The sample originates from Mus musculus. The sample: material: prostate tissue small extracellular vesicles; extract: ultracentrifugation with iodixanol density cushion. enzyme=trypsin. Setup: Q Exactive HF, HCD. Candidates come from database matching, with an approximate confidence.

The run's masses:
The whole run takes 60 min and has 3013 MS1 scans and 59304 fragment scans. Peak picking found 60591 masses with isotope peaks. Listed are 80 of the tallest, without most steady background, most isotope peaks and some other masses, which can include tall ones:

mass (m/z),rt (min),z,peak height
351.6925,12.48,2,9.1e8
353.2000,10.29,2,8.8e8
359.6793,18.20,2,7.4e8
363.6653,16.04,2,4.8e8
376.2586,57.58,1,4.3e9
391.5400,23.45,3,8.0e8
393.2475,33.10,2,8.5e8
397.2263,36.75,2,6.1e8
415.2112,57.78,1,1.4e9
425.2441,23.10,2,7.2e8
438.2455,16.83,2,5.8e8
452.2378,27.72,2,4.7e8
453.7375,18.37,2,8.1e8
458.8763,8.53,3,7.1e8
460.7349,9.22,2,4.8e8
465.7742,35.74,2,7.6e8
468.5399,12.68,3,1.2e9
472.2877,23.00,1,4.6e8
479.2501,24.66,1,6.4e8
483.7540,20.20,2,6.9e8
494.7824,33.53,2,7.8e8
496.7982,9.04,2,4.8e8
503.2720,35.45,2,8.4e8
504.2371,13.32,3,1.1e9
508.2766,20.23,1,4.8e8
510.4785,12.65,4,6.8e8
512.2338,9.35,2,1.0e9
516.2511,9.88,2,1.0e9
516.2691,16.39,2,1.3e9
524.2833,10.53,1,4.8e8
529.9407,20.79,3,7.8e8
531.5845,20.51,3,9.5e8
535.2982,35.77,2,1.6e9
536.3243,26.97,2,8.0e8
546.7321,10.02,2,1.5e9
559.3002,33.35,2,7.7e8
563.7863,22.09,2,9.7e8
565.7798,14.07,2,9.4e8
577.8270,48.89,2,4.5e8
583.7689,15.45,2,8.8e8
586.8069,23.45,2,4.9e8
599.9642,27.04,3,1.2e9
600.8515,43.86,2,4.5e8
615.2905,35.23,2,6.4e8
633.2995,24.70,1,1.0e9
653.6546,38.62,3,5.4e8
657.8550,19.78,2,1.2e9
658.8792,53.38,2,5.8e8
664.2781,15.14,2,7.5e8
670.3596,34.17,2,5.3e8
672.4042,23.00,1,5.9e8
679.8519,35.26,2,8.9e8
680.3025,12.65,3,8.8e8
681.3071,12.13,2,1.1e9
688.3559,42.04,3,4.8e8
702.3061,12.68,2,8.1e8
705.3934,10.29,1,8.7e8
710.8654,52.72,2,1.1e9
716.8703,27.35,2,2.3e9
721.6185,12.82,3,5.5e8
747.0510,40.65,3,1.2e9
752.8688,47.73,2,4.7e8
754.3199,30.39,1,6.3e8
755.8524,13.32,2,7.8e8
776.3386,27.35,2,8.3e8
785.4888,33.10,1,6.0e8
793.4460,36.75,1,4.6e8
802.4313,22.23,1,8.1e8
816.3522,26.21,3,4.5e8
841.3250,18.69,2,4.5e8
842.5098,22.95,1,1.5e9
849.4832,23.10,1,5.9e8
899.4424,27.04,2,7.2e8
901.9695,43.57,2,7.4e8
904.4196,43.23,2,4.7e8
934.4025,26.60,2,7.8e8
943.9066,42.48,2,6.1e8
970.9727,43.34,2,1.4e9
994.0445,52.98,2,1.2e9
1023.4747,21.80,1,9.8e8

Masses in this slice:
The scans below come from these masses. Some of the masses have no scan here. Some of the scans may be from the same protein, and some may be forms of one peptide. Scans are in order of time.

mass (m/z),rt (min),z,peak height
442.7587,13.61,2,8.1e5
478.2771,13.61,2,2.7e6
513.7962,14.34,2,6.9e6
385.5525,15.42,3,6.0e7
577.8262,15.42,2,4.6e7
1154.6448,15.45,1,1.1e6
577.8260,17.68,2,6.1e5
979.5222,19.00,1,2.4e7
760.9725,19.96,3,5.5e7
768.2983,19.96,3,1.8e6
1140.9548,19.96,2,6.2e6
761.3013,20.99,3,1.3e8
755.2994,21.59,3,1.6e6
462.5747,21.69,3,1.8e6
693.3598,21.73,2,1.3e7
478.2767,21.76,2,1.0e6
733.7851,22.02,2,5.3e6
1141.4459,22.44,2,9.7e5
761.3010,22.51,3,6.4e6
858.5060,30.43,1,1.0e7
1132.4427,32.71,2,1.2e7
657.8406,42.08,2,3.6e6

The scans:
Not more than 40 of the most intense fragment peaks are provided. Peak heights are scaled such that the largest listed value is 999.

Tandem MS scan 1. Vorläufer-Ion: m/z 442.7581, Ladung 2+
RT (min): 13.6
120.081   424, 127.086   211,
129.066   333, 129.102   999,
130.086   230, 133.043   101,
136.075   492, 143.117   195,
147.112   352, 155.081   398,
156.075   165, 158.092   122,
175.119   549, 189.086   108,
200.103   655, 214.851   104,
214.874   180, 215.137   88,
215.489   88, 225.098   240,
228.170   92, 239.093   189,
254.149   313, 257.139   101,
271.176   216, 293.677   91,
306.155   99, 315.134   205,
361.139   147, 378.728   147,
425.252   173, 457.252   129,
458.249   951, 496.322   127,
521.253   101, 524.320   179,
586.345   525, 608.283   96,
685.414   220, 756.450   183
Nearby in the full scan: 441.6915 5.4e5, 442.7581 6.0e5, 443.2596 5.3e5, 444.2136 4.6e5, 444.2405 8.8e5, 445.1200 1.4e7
Ions assigned:
m/z 175.119: y1
m/z 458.249: y3
m/z 586.345: y4
m/z 293.677: y4 2+
m/z 685.414: y5
m/z 756.450: y6
m/z 378.728: y6 2+
m/z 129.066: b2
m/z 200.103: b3
m/z 524.320: b6
m/z 158.092: y1-NH3
m/z 254.149: b6-NH3 2+
m/z 496.322: a6
m/z 228.170: internal VK
Putative peptide: GAAVKPWR
ID confidence: confident, 99%

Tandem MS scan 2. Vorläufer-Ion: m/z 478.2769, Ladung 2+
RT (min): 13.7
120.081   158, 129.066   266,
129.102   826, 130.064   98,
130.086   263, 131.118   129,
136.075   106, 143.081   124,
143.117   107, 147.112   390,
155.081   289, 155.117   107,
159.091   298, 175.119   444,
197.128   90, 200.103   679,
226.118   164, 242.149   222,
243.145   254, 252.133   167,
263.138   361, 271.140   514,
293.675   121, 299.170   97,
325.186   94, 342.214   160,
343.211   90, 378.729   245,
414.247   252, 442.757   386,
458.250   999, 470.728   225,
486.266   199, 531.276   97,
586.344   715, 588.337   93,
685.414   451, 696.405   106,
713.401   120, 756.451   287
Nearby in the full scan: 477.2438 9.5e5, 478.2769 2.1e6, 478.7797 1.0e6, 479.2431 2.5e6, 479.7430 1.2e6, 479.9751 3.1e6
Compared with scan 1, this peptide measures about 71.04 Da heavier. The two peak together, so the shorter may have broken off the longer in the ion source. The peaks in common include that scan's y1, y3, y4, y4 2+, y5, y6 and y6 2+. Shifted by that mass: scan 1's b2 to 200.103 (b3 here), b3 to 271.140 (b4 here).
Ions assigned:
m/z 175.119: y1
m/z 458.250: y3
m/z 586.344: y4
m/z 293.675: y4 2+
m/z 685.414: y5
m/z 343.211: y5 2+
m/z 756.451: y6
m/z 378.729: y6 2+
m/z 414.247: y7 2+
m/z 442.757: y8 2+
m/z 129.066: b2
m/z 200.103: b3
m/z 271.140: b4
m/z 243.145: a4
m/z 143.081: internal AA
m/z 242.149: internal AAV
m/z 299.170: internal GAAV
m/z 159.091: W immonium
Putative peptide: AGAAVKPWR
ID confidence: confident, 99%

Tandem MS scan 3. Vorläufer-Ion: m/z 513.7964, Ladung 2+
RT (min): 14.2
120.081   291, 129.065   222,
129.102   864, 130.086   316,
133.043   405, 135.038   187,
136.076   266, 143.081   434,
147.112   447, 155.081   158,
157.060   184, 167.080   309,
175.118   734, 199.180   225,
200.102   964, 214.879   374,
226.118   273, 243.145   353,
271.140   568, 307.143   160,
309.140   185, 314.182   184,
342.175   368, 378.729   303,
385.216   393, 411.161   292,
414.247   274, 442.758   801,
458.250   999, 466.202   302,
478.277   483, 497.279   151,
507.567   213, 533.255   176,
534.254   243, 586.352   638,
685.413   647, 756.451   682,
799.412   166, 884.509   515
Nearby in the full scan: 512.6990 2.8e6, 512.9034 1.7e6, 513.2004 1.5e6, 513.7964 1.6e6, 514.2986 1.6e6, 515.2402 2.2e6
Against scan 2, the neutral mass is about 71.04 Da heavier. Recurring here: that scan's y1, y3, y5, y6, y6 2+, y7 2+ and y8 2+. Shifted by that mass: that scan's b2 to 200.102 (b3 here), b3 to 271.140 (b4 here), b4 to 342.175 (b5 here).
Ions assigned:
m/z 175.118: y1
m/z 458.250: y3
m/z 685.413: y5
m/z 756.451: y6
m/z 378.729: y6 2+
m/z 414.247: y7 2+
m/z 884.509: y8
m/z 442.758: y8 2+
m/z 478.277: y9 2+
m/z 143.081: b2
m/z 200.102: b3
m/z 271.140: b4
m/z 342.175: b5
m/z 243.145: a4
m/z 314.182: a5
m/z 129.065: internal AG
Putative peptide: AAGAAVKPWR
ID confidence: confident, 99%

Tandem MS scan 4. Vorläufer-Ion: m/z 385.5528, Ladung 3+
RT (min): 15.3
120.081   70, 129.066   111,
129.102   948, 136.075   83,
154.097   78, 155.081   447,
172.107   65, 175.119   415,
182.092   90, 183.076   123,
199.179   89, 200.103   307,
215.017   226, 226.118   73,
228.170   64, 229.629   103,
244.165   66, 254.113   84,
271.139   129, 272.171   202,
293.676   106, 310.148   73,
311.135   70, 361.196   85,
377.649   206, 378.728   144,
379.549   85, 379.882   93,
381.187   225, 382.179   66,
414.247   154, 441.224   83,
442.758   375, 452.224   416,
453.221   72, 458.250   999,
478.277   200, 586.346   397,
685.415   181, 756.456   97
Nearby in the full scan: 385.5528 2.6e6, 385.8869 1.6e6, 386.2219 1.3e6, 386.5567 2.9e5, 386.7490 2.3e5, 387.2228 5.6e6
Relative to scan 3, the neutral mass is about 128.06 Da heavier. The peaks in common include scan 3's y1, y3, y5, y6, y6 2+, y7 2+, y8 2+ and y9 2+. Shifted by that mass: scan 3's b2 to 271.139 (b3 here).
Ions assigned:
m/z 175.119: y1
m/z 361.196: y2
m/z 458.250: y3
m/z 229.629: y3 2+
m/z 586.346: y4
m/z 293.676: y4 2+
m/z 685.415: y5
m/z 756.456: y6
m/z 378.728: y6 2+
m/z 414.247: y7 2+
m/z 442.758: y8 2+
m/z 478.277: y9 2+
m/z 200.103: b2
m/z 271.139: b3
m/z 441.224: y3-NH3
m/z 182.092: b2-H2O
m/z 183.076: b2-NH3
m/z 254.113: b3-NH3
m/z 310.148: b4-H2O
m/z 311.135: b4-NH3
m/z 381.187: b5-H2O
m/z 452.224: b6-H2O
m/z 172.107: a2
m/z 379.549: parent-H2O 3+
m/z 129.066: internal AG
m/z 228.170: internal VK
m/z 379.882: parent-H2O 3+ isotope
Putative peptide: QAAGAAVKPWR
ID confidence: confident, 99%

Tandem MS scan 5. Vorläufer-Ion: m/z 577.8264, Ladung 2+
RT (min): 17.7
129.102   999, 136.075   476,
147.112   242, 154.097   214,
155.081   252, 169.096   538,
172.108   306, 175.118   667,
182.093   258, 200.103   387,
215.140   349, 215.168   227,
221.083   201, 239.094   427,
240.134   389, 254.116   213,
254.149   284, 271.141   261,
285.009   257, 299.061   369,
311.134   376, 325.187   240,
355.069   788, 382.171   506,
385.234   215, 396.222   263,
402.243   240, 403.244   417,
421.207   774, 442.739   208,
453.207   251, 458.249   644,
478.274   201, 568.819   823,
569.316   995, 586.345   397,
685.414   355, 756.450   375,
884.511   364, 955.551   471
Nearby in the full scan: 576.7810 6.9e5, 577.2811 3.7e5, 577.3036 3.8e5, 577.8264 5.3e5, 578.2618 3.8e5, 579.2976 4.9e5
Same neutral mass as scan 4, at another charge, but 2 min later. Recurring here: scan 4's b2, b3, y1, y3, y4, y5, y6 and y9 2+.
Ions assigned:
m/z 175.118: y1
m/z 458.249: y3
m/z 586.345: y4
m/z 685.414: y5
m/z 756.450: y6
m/z 884.511: y8
m/z 955.551: y9
m/z 478.274: y9 2+
m/z 200.103: b2
m/z 271.141: b3
m/z 182.093: b2-H2O
m/z 254.116: b3-NH3
m/z 311.134: b4-NH3
m/z 382.171: b5-NH3
m/z 453.207: b6-NH3
m/z 172.108: a2
m/z 568.819: parent-H2O 2+
m/z 569.316: parent-NH3 2+
Putative peptide: QAAGAAVKPWR
ID confidence: confident, 99%

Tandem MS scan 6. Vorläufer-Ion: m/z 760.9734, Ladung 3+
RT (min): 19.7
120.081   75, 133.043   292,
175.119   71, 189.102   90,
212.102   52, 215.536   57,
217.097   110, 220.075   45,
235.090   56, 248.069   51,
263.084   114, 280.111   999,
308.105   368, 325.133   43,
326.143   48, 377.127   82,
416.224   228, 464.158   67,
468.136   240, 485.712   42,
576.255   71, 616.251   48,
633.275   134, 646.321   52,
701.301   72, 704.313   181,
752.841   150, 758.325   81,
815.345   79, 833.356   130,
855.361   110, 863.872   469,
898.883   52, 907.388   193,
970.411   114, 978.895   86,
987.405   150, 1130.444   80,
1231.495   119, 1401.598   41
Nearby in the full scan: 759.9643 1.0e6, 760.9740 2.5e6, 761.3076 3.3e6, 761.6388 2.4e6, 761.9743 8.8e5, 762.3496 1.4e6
Ions assigned:
m/z 175.119: y1
m/z 416.224: y4
m/z 576.255: y5
m/z 633.275: y6
m/z 704.313: y7
m/z 833.356: y8
m/z 970.411: y9
m/z 485.712: y9 2+
m/z 1130.444: y10
m/z 1231.495: y11
m/z 616.251: y11 2+
m/z 1401.598: y13
m/z 701.301: y13 2+
m/z 758.325: y14 2+
m/z 815.345: y15 2+
m/z 863.872: y16 2+
m/z 907.388: y17 2+
m/z 987.405: y18 2+
m/z 308.105: b2
m/z 468.136: b3
m/z 855.361: y16-NH3 2+
m/z 978.895: y18-NH3 2+
m/z 133.043: a1
m/z 280.111: a2
m/z 212.102: internal PN
m/z 220.075: internal C[Carbamidomethyl]S-CO
m/z 248.069: internal C[Carbamidomethyl]S
m/z 326.143: internal PNN
m/z 120.081: F immonium
Putative peptide: C[Carbamidomethyl]FC[Carbamidomethyl]SPNNGLTC[Carbamidomethyl]HEAGC[Carbamidomethyl]PSGR
ID confidence: confident, 99%

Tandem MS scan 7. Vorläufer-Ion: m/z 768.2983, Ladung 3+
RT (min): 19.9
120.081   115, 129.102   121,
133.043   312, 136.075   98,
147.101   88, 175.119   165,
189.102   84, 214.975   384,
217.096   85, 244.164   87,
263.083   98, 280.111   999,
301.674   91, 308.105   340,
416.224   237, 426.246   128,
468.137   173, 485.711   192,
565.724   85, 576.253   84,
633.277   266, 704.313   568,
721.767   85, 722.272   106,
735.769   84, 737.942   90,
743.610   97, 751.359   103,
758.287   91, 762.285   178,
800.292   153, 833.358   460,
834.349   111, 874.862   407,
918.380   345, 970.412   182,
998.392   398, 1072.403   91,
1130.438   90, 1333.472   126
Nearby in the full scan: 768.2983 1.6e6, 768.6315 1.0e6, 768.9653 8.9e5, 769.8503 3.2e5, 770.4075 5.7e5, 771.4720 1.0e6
Ions assigned: no assignments
Putative peptide: unidentified

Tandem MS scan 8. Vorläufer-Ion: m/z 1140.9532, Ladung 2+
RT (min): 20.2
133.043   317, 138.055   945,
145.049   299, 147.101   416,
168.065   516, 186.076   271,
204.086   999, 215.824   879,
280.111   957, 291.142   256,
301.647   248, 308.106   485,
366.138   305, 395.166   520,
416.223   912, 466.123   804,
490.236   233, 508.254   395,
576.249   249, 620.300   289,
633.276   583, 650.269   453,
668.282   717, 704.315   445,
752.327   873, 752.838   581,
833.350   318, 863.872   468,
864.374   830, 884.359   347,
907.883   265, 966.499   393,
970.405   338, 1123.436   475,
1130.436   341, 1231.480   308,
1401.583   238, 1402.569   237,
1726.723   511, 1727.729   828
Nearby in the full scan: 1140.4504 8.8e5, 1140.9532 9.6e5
Same neutral mass as scan 6, in a different charge state. Recurring here: scan 6's y6, y7, y8, y9, y10, y11, y13 and y16 2+.
Ions assigned:
m/z 416.223: y4
m/z 576.249: y5
m/z 633.276: y6
m/z 704.315: y7
m/z 833.350: y8
m/z 970.405: y9
m/z 1130.436: y10
m/z 1231.480: y11
m/z 1401.583: y13
m/z 1726.723: y16
m/z 863.872: y16 2+
m/z 308.106: b2
m/z 133.043: a1
m/z 280.111: a2
m/z 395.166: internal HEAG
m/z 864.374: y16 2+ isotope
m/z 1727.729: y16 isotope
Putative peptide: C[Carbamidomethyl]FC[Carbamidomethyl]SPNNGLTC[Carbamidomethyl]HEAGC[Carbamidomethyl]PSGR
ID confidence: confident, 99%

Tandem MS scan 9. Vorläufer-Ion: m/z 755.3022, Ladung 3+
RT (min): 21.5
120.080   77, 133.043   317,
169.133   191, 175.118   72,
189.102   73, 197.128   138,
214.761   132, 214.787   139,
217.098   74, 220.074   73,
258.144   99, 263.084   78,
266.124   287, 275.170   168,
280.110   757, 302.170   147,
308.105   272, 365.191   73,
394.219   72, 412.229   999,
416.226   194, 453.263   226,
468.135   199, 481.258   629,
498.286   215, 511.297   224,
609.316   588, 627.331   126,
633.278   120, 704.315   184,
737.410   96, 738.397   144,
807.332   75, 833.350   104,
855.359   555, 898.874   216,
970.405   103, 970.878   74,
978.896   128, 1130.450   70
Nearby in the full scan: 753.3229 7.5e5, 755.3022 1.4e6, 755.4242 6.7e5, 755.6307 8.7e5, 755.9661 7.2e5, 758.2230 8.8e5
Ions assigned:
m/z 175.118: y1
m/z 416.226: y4
m/z 633.278: y6
m/z 704.315: y7
m/z 833.350: y8
m/z 970.405: y9
m/z 1130.450: y10
m/z 855.359: y16 2+
m/z 898.874: y17 2+
m/z 978.896: y18 2+
m/z 308.105: b2
m/z 468.135: b3
m/z 133.043: a1
m/z 280.110: a2
m/z 120.080: F immonium
Putative peptide: C[Carbamidomethyl]FC[Carbamidomethyl]SPNN[Ammonia-loss]GLTC[Carbamidomethyl]HEAGC[Carbamidomethyl]PSGR
ID confidence: unlikely, 20%
Alternative assignments: C[Carbamidomethyl]FC[Carbamidomethyl]SPN[Ammonia-loss]NGLTC[Carbamidomethyl]HEAGC[Carbamidomethyl]PSGR [unlikely, 20%]; something unlisted [possible, 60%]

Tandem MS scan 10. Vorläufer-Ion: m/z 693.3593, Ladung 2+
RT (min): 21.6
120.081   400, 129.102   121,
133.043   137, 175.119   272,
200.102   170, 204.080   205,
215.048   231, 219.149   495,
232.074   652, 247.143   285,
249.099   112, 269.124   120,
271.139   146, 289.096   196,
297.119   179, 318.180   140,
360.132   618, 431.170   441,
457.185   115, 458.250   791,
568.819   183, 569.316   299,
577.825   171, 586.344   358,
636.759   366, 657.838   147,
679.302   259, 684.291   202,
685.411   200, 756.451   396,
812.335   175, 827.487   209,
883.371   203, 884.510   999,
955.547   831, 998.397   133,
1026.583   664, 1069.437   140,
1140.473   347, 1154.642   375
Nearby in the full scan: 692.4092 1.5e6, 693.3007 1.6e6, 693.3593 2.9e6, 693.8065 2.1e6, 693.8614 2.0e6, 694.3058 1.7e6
Compared with scan 5, this peptide measures about 231.07 Da heavier. The peaks in common include that scan's y1, y3, y4, y5, y6, y8 and y9. Shifted by that mass: that scan's b2 to 431.170 (b4 here).
Ions assigned:
m/z 175.119: y1
m/z 458.250: y3
m/z 586.344: y4
m/z 685.411: y5
m/z 756.451: y6
m/z 827.487: y7
m/z 884.510: y8
m/z 955.547: y9
m/z 1026.583: y10
m/z 1154.642: y11
m/z 577.825: y11 2+
m/z 657.838: y12 2+
m/z 232.074: b2
m/z 360.132: b3
m/z 431.170: b4
m/z 569.316: y4-NH3
m/z 204.080: a2
m/z 200.102: internal QA
m/z 271.139: internal QAA
m/z 289.096: internal C[Carbamidomethyl]Q
m/z 133.043: C(cam) immonium
Putative peptide: AC[Carbamidomethyl]QAAGAAVKPWR
ID confidence: confident, 99%

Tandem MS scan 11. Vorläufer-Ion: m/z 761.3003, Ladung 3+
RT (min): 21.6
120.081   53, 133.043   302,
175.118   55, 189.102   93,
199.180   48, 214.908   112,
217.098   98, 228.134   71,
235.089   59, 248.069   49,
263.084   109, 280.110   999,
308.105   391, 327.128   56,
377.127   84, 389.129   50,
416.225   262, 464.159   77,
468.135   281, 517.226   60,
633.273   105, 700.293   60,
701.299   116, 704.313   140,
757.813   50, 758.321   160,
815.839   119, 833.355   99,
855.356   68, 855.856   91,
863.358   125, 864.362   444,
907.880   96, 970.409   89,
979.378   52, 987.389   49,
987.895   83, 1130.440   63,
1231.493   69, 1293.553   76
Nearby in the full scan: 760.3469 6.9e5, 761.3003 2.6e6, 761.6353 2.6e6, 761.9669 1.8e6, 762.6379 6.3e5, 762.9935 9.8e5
Relative to scan 6, this peptide measures about 0.98 Da heavier. The peaks in common include that scan's y6, y7, y8, y9, y10, y11, y13 2+ and y14 2+. Shifted by that mass, divided by the ion's charge: scan 6's y15 2+ to 815.839, y16 2+ to 864.362, y17 2+ to 907.880, y18 2+ to 987.895.
Ions assigned:
m/z 175.118: y1
m/z 416.225: y4
m/z 633.273: y6
m/z 704.313: y7
m/z 833.355: y8
m/z 970.409: y9
m/z 1130.440: y10
m/z 1231.493: y11
m/z 701.299: y13 2+
m/z 758.321: y14 2+
m/z 815.839: y15 2+
m/z 864.362: y16 2+
m/z 907.880: y17 2+
m/z 987.895: y18 2+
m/z 308.105: b2
m/z 468.135: b3
m/z 855.356: y16-H2O 2+
m/z 855.856: y16-NH3 2+
m/z 979.378: y18-NH3 2+
m/z 133.043: a1
m/z 280.110: a2
m/z 248.069: internal C[Carbamidomethyl]S
m/z 327.128: internal PN[Deamidated]N
m/z 120.081: F immonium
Putative peptide: C[Carbamidomethyl]FC[Carbamidomethyl]SPN[Deamidated]NGLTC[Carbamidomethyl]HEAGC[Carbamidomethyl]PSGR
ID confidence: likely, 80%
Alternative assignments: C[Carbamidomethyl]FC[Carbamidomethyl]SPNN[Deamidated]GLTC[Carbamidomethyl]HEAGC[Carbamidomethyl]PSGR [unlikely, 15%]

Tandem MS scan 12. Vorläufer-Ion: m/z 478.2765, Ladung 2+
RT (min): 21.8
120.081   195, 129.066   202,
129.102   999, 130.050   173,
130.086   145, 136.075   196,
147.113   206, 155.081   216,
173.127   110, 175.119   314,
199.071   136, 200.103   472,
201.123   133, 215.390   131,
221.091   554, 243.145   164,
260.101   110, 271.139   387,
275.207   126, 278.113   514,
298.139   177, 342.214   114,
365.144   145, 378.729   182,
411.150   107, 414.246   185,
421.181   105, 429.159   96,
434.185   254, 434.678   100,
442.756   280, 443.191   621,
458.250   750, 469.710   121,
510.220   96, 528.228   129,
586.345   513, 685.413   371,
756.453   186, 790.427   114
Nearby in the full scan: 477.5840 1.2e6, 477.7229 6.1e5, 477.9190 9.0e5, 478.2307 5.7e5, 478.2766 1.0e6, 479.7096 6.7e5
The same precursor as scan 2, but 8 min later. Shared peaks include scan 2's y1, y3, y4, y5, y6, y6 2+, y7 2+ and y8 2+.
Ions assigned:
m/z 175.119: y1
m/z 458.250: y3
m/z 586.345: y4
m/z 685.413: y5
m/z 756.453: y6
m/z 378.729: y6 2+
m/z 414.246: y7 2+
m/z 442.756: y8 2+
m/z 129.066: b2
m/z 200.103: b3
m/z 271.139: b4
m/z 243.145: a4
Putative peptide: AGAAVKPWR
ID confidence: confident, 99%

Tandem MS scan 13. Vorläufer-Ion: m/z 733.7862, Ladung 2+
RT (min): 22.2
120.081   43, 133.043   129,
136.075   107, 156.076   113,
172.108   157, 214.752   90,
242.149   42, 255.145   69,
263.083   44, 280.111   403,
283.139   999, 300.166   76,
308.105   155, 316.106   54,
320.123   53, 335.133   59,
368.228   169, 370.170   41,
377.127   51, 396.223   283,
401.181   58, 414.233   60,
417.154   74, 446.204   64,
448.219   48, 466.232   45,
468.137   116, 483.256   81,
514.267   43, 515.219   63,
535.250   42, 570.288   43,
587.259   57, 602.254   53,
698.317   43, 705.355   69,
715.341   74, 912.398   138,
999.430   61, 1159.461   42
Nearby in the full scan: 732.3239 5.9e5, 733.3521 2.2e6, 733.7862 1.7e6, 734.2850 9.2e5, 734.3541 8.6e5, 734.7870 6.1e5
Against scan 8, this peptide measures about 814.33 Da lighter. Shared peaks include scan 8's b2. Shifted by that mass: that scan's y9 to 156.076 (y1 here), y10 to 316.106 (y2 here), y11 to 417.154 (y3 here), y13 to 587.259 (y5 here), y16 to 912.398 (y8 here).
Ions assigned:
m/z 156.076: y1
m/z 316.106: y2
m/z 417.154: y3
m/z 587.259: y5
m/z 912.398: y8
m/z 999.430: y9
m/z 1159.461: y10
m/z 308.105: b2
m/z 468.137: b3
m/z 133.043: a1
m/z 280.111: a2
m/z 120.081: F immonium
Putative peptide: C[Carbamidomethyl]FC[Carbamidomethyl]SPNNGLTC[Carbamidomethyl]H
ID confidence: confident, 99%

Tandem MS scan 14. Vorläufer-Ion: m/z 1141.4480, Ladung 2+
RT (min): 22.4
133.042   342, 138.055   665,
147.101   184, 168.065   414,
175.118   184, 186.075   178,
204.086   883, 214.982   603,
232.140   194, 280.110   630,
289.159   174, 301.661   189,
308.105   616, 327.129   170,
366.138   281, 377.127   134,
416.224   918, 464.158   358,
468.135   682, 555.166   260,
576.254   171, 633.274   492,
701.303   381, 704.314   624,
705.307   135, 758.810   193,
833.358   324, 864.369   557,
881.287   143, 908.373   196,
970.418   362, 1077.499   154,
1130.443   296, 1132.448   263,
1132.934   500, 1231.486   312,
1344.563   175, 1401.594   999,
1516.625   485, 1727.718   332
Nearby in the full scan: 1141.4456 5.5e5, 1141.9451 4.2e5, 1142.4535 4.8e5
Compared with scan 6, this peptide measures about 0.98 Da heavier. Recurring here: that scan's y6, y7, y8, y9, y10, y11, y13 and y13 2+. Moved by the same mass, divided by the ion's charge: that scan's y14 2+ to 758.810, y16 2+ to 864.369.
Ions assigned:
m/z 175.118: y1
m/z 232.140: y2
m/z 416.224: y4
m/z 576.254: y5
m/z 633.274: y6
m/z 704.314: y7
m/z 833.358: y8
m/z 970.418: y9
m/z 1130.443: y10
m/z 1231.486: y11
m/z 1344.563: y12
m/z 1401.594: y13
m/z 701.303: y13 2+
m/z 1516.625: y14
m/z 758.810: y14 2+
m/z 1727.718: y16
m/z 864.369: y16 2+
m/z 308.105: b2
m/z 468.135: b3
m/z 555.166: b4
m/z 881.287: b7
m/z 133.042: a1
m/z 280.110: a2
m/z 1132.934: parent-NH3 2+
m/z 327.129: internal PNN[Deamidated]
Putative peptide: C[Carbamidomethyl]FC[Carbamidomethyl]SPNN[Deamidated]GLTC[Carbamidomethyl]HEAGC[Carbamidomethyl]PSGR
ID confidence: confident, 99%

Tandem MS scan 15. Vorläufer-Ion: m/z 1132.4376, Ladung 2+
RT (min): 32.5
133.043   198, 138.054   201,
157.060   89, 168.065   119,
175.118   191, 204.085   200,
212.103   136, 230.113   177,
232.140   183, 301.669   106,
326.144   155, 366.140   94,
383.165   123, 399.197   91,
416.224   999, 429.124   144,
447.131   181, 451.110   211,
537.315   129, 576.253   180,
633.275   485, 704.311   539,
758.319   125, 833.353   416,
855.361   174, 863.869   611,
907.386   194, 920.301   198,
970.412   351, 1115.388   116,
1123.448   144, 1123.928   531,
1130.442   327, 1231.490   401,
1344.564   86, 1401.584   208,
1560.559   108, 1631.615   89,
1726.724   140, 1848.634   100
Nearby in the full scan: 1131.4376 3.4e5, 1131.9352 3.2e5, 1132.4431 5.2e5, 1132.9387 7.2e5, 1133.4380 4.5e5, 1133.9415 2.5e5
Relative to scan 8, this peptide measures about 17.03 Da lighter. Shared peaks include scan 8's y7, y8, y9, y10, y11, y13, y16 and y16 2+.
Ions assigned:
m/z 175.118: y1
m/z 232.140: y2
m/z 416.224: y4
m/z 576.253: y5
m/z 633.275: y6
m/z 704.311: y7
m/z 833.353: y8
m/z 970.412: y9
m/z 1130.442: y10
m/z 1231.490: y11
m/z 1344.564: y12
m/z 1401.584: y13
m/z 758.319: y14 2+
m/z 1726.724: y16
m/z 863.869: y16 2+
m/z 907.386: y17 2+
m/z 451.110: b3
m/z 920.301: b8
m/z 1560.559: b13
m/z 1848.634: b16
m/z 399.197: y4-NH3
m/z 855.361: y16-NH3 2+
m/z 1123.928: parent-NH3 2+
m/z 212.103: internal PN
m/z 326.144: internal PNN
m/z 383.165: internal PNNG
m/z 133.043: C(cam) immonium
Putative peptide: C[Pyro-carbamidomethyl]FC[Carbamidomethyl]SPNNGLTC[Carbamidomethyl]HEAGC[Carbamidomethyl]PSGR
ID confidence: likely, 75%
Alternative assignments: something unlisted [unlikely, 25%]

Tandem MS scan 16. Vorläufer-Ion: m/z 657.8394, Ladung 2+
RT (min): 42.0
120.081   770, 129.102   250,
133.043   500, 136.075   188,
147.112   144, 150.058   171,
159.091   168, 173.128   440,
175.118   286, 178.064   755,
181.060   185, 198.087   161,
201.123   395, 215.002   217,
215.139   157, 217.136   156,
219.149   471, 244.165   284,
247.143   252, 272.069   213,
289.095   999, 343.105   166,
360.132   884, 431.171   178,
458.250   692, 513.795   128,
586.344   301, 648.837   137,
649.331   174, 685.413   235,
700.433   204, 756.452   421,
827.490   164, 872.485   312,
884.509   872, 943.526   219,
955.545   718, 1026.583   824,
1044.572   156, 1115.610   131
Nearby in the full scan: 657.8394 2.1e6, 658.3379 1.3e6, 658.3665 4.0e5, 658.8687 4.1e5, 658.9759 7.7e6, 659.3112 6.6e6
Relative to scan 10, this peptide measures about 71.04 Da lighter. Shared peaks include that scan's y3, y4, y5, y6, y7, y8, y9 and y10. Shifted by that mass: that scan's b3 to 289.095 (b2 here), b4 to 360.132 (b3 here).
Ions assigned:
m/z 175.118: y1
m/z 458.250: y3
m/z 586.344: y4
m/z 685.413: y5
m/z 756.452: y6
m/z 827.490: y7
m/z 884.509: y8
m/z 955.545: y9
m/z 1026.583: y10
m/z 513.795: y10 2+
m/z 289.095: b2
m/z 360.132: b3
m/z 431.171: b4
m/z 272.069: b2-NH3
m/z 343.105: b3-NH3
m/z 133.043: a1
m/z 648.837: parent-H2O 2+
m/z 649.331: parent-NH3 2+
m/z 159.091: W immonium
Putative peptide: C[Carbamidomethyl]QAAGAAVKPWR
ID confidence: confident, 99%

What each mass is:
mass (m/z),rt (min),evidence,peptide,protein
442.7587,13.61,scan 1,GAAVKPWR,Fcgbpl1
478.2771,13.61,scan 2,AGAAVKPWR,Fcgbpl1
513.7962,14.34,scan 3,AAGAAVKPWR,Fcgbpl1
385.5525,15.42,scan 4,QAAGAAVKPWR,Fcgbpl1
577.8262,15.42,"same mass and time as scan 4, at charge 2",QAAGAAVKPWR,Fcgbpl1
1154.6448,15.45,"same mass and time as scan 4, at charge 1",QAAGAAVKPWR,Fcgbpl1
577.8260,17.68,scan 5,QAAGAAVKPWR,Fcgbpl1
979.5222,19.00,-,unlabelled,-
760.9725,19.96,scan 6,C[Carbamidomethyl]FC[Carbamidomethyl]SPNNGLTC[Carbamidomethyl]HEAGC[Carbamidomethyl]PSGR,Fcgbpl1
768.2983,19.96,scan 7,unlabelled,-
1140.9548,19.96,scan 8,C[Carbamidomethyl]FC[Carbamidomethyl]SPNNGLTC[Carbamidomethyl]HEAGC[Carbamidomethyl]PSGR,Fcgbpl1
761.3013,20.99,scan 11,C[Carbamidomethyl]FC[Carbamidomethyl]SPN[Deamidated]NGLTC[Carbamidomethyl]HEAGC[Carbamidomethyl]PSGR (site uncertain),Fcgbpl1
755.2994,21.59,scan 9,C[Carbamidomethyl]FC[Carbamidomethyl]SPNN[Ammonia-loss]GLTC[Carbamidomethyl]HEAGC[Carbamidomethyl]PSGR (only a guess),"Fcgbpl1, if the peptide is right"
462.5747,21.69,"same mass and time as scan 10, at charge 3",AC[Carbamidomethyl]QAAGAAVKPWR,Fcgbpl1
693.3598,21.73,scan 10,AC[Carbamidomethyl]QAAGAAVKPWR,Fcgbpl1
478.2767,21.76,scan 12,AGAAVKPWR,Fcgbpl1
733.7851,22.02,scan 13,C[Carbamidomethyl]FC[Carbamidomethyl]SPNNGLTC[Carbamidomethyl]H,Fcgbpl1
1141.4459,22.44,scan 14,C[Carbamidomethyl]FC[Carbamidomethyl]SPNN[Deamidated]GLTC[Carbamidomethyl]HEAGC[Carbamidomethyl]PSGR,Fcgbpl1
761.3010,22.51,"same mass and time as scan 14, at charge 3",C[Carbamidomethyl]FC[Carbamidomethyl]SPNN[Deamidated]GLTC[Carbamidomethyl]HEAGC[Carbamidomethyl]PSGR,Fcgbpl1
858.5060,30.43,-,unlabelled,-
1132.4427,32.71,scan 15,C[Pyro-carbamidomethyl]FC[Carbamidomethyl]SPNNGLTC[Carbamidomethyl]HEAGC[Carbamidomethyl]PSGR (uncertain),"Fcgbpl1, if the peptide is right"
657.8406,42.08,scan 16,C[Carbamidomethyl]QAAGAAVKPWR,Fcgbpl1

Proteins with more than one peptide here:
- Scans 1, 2, 3, 4, 5, 6, 8, 10, 11, 12, 13, 14 and 16: 8 peptides of Mucin-2 (Fcgbpl1, E9PVG8). These scans cover residues 2276-2288 and 2374-2393 of its 2581 residues. Scans 9 and 15 may belong here too.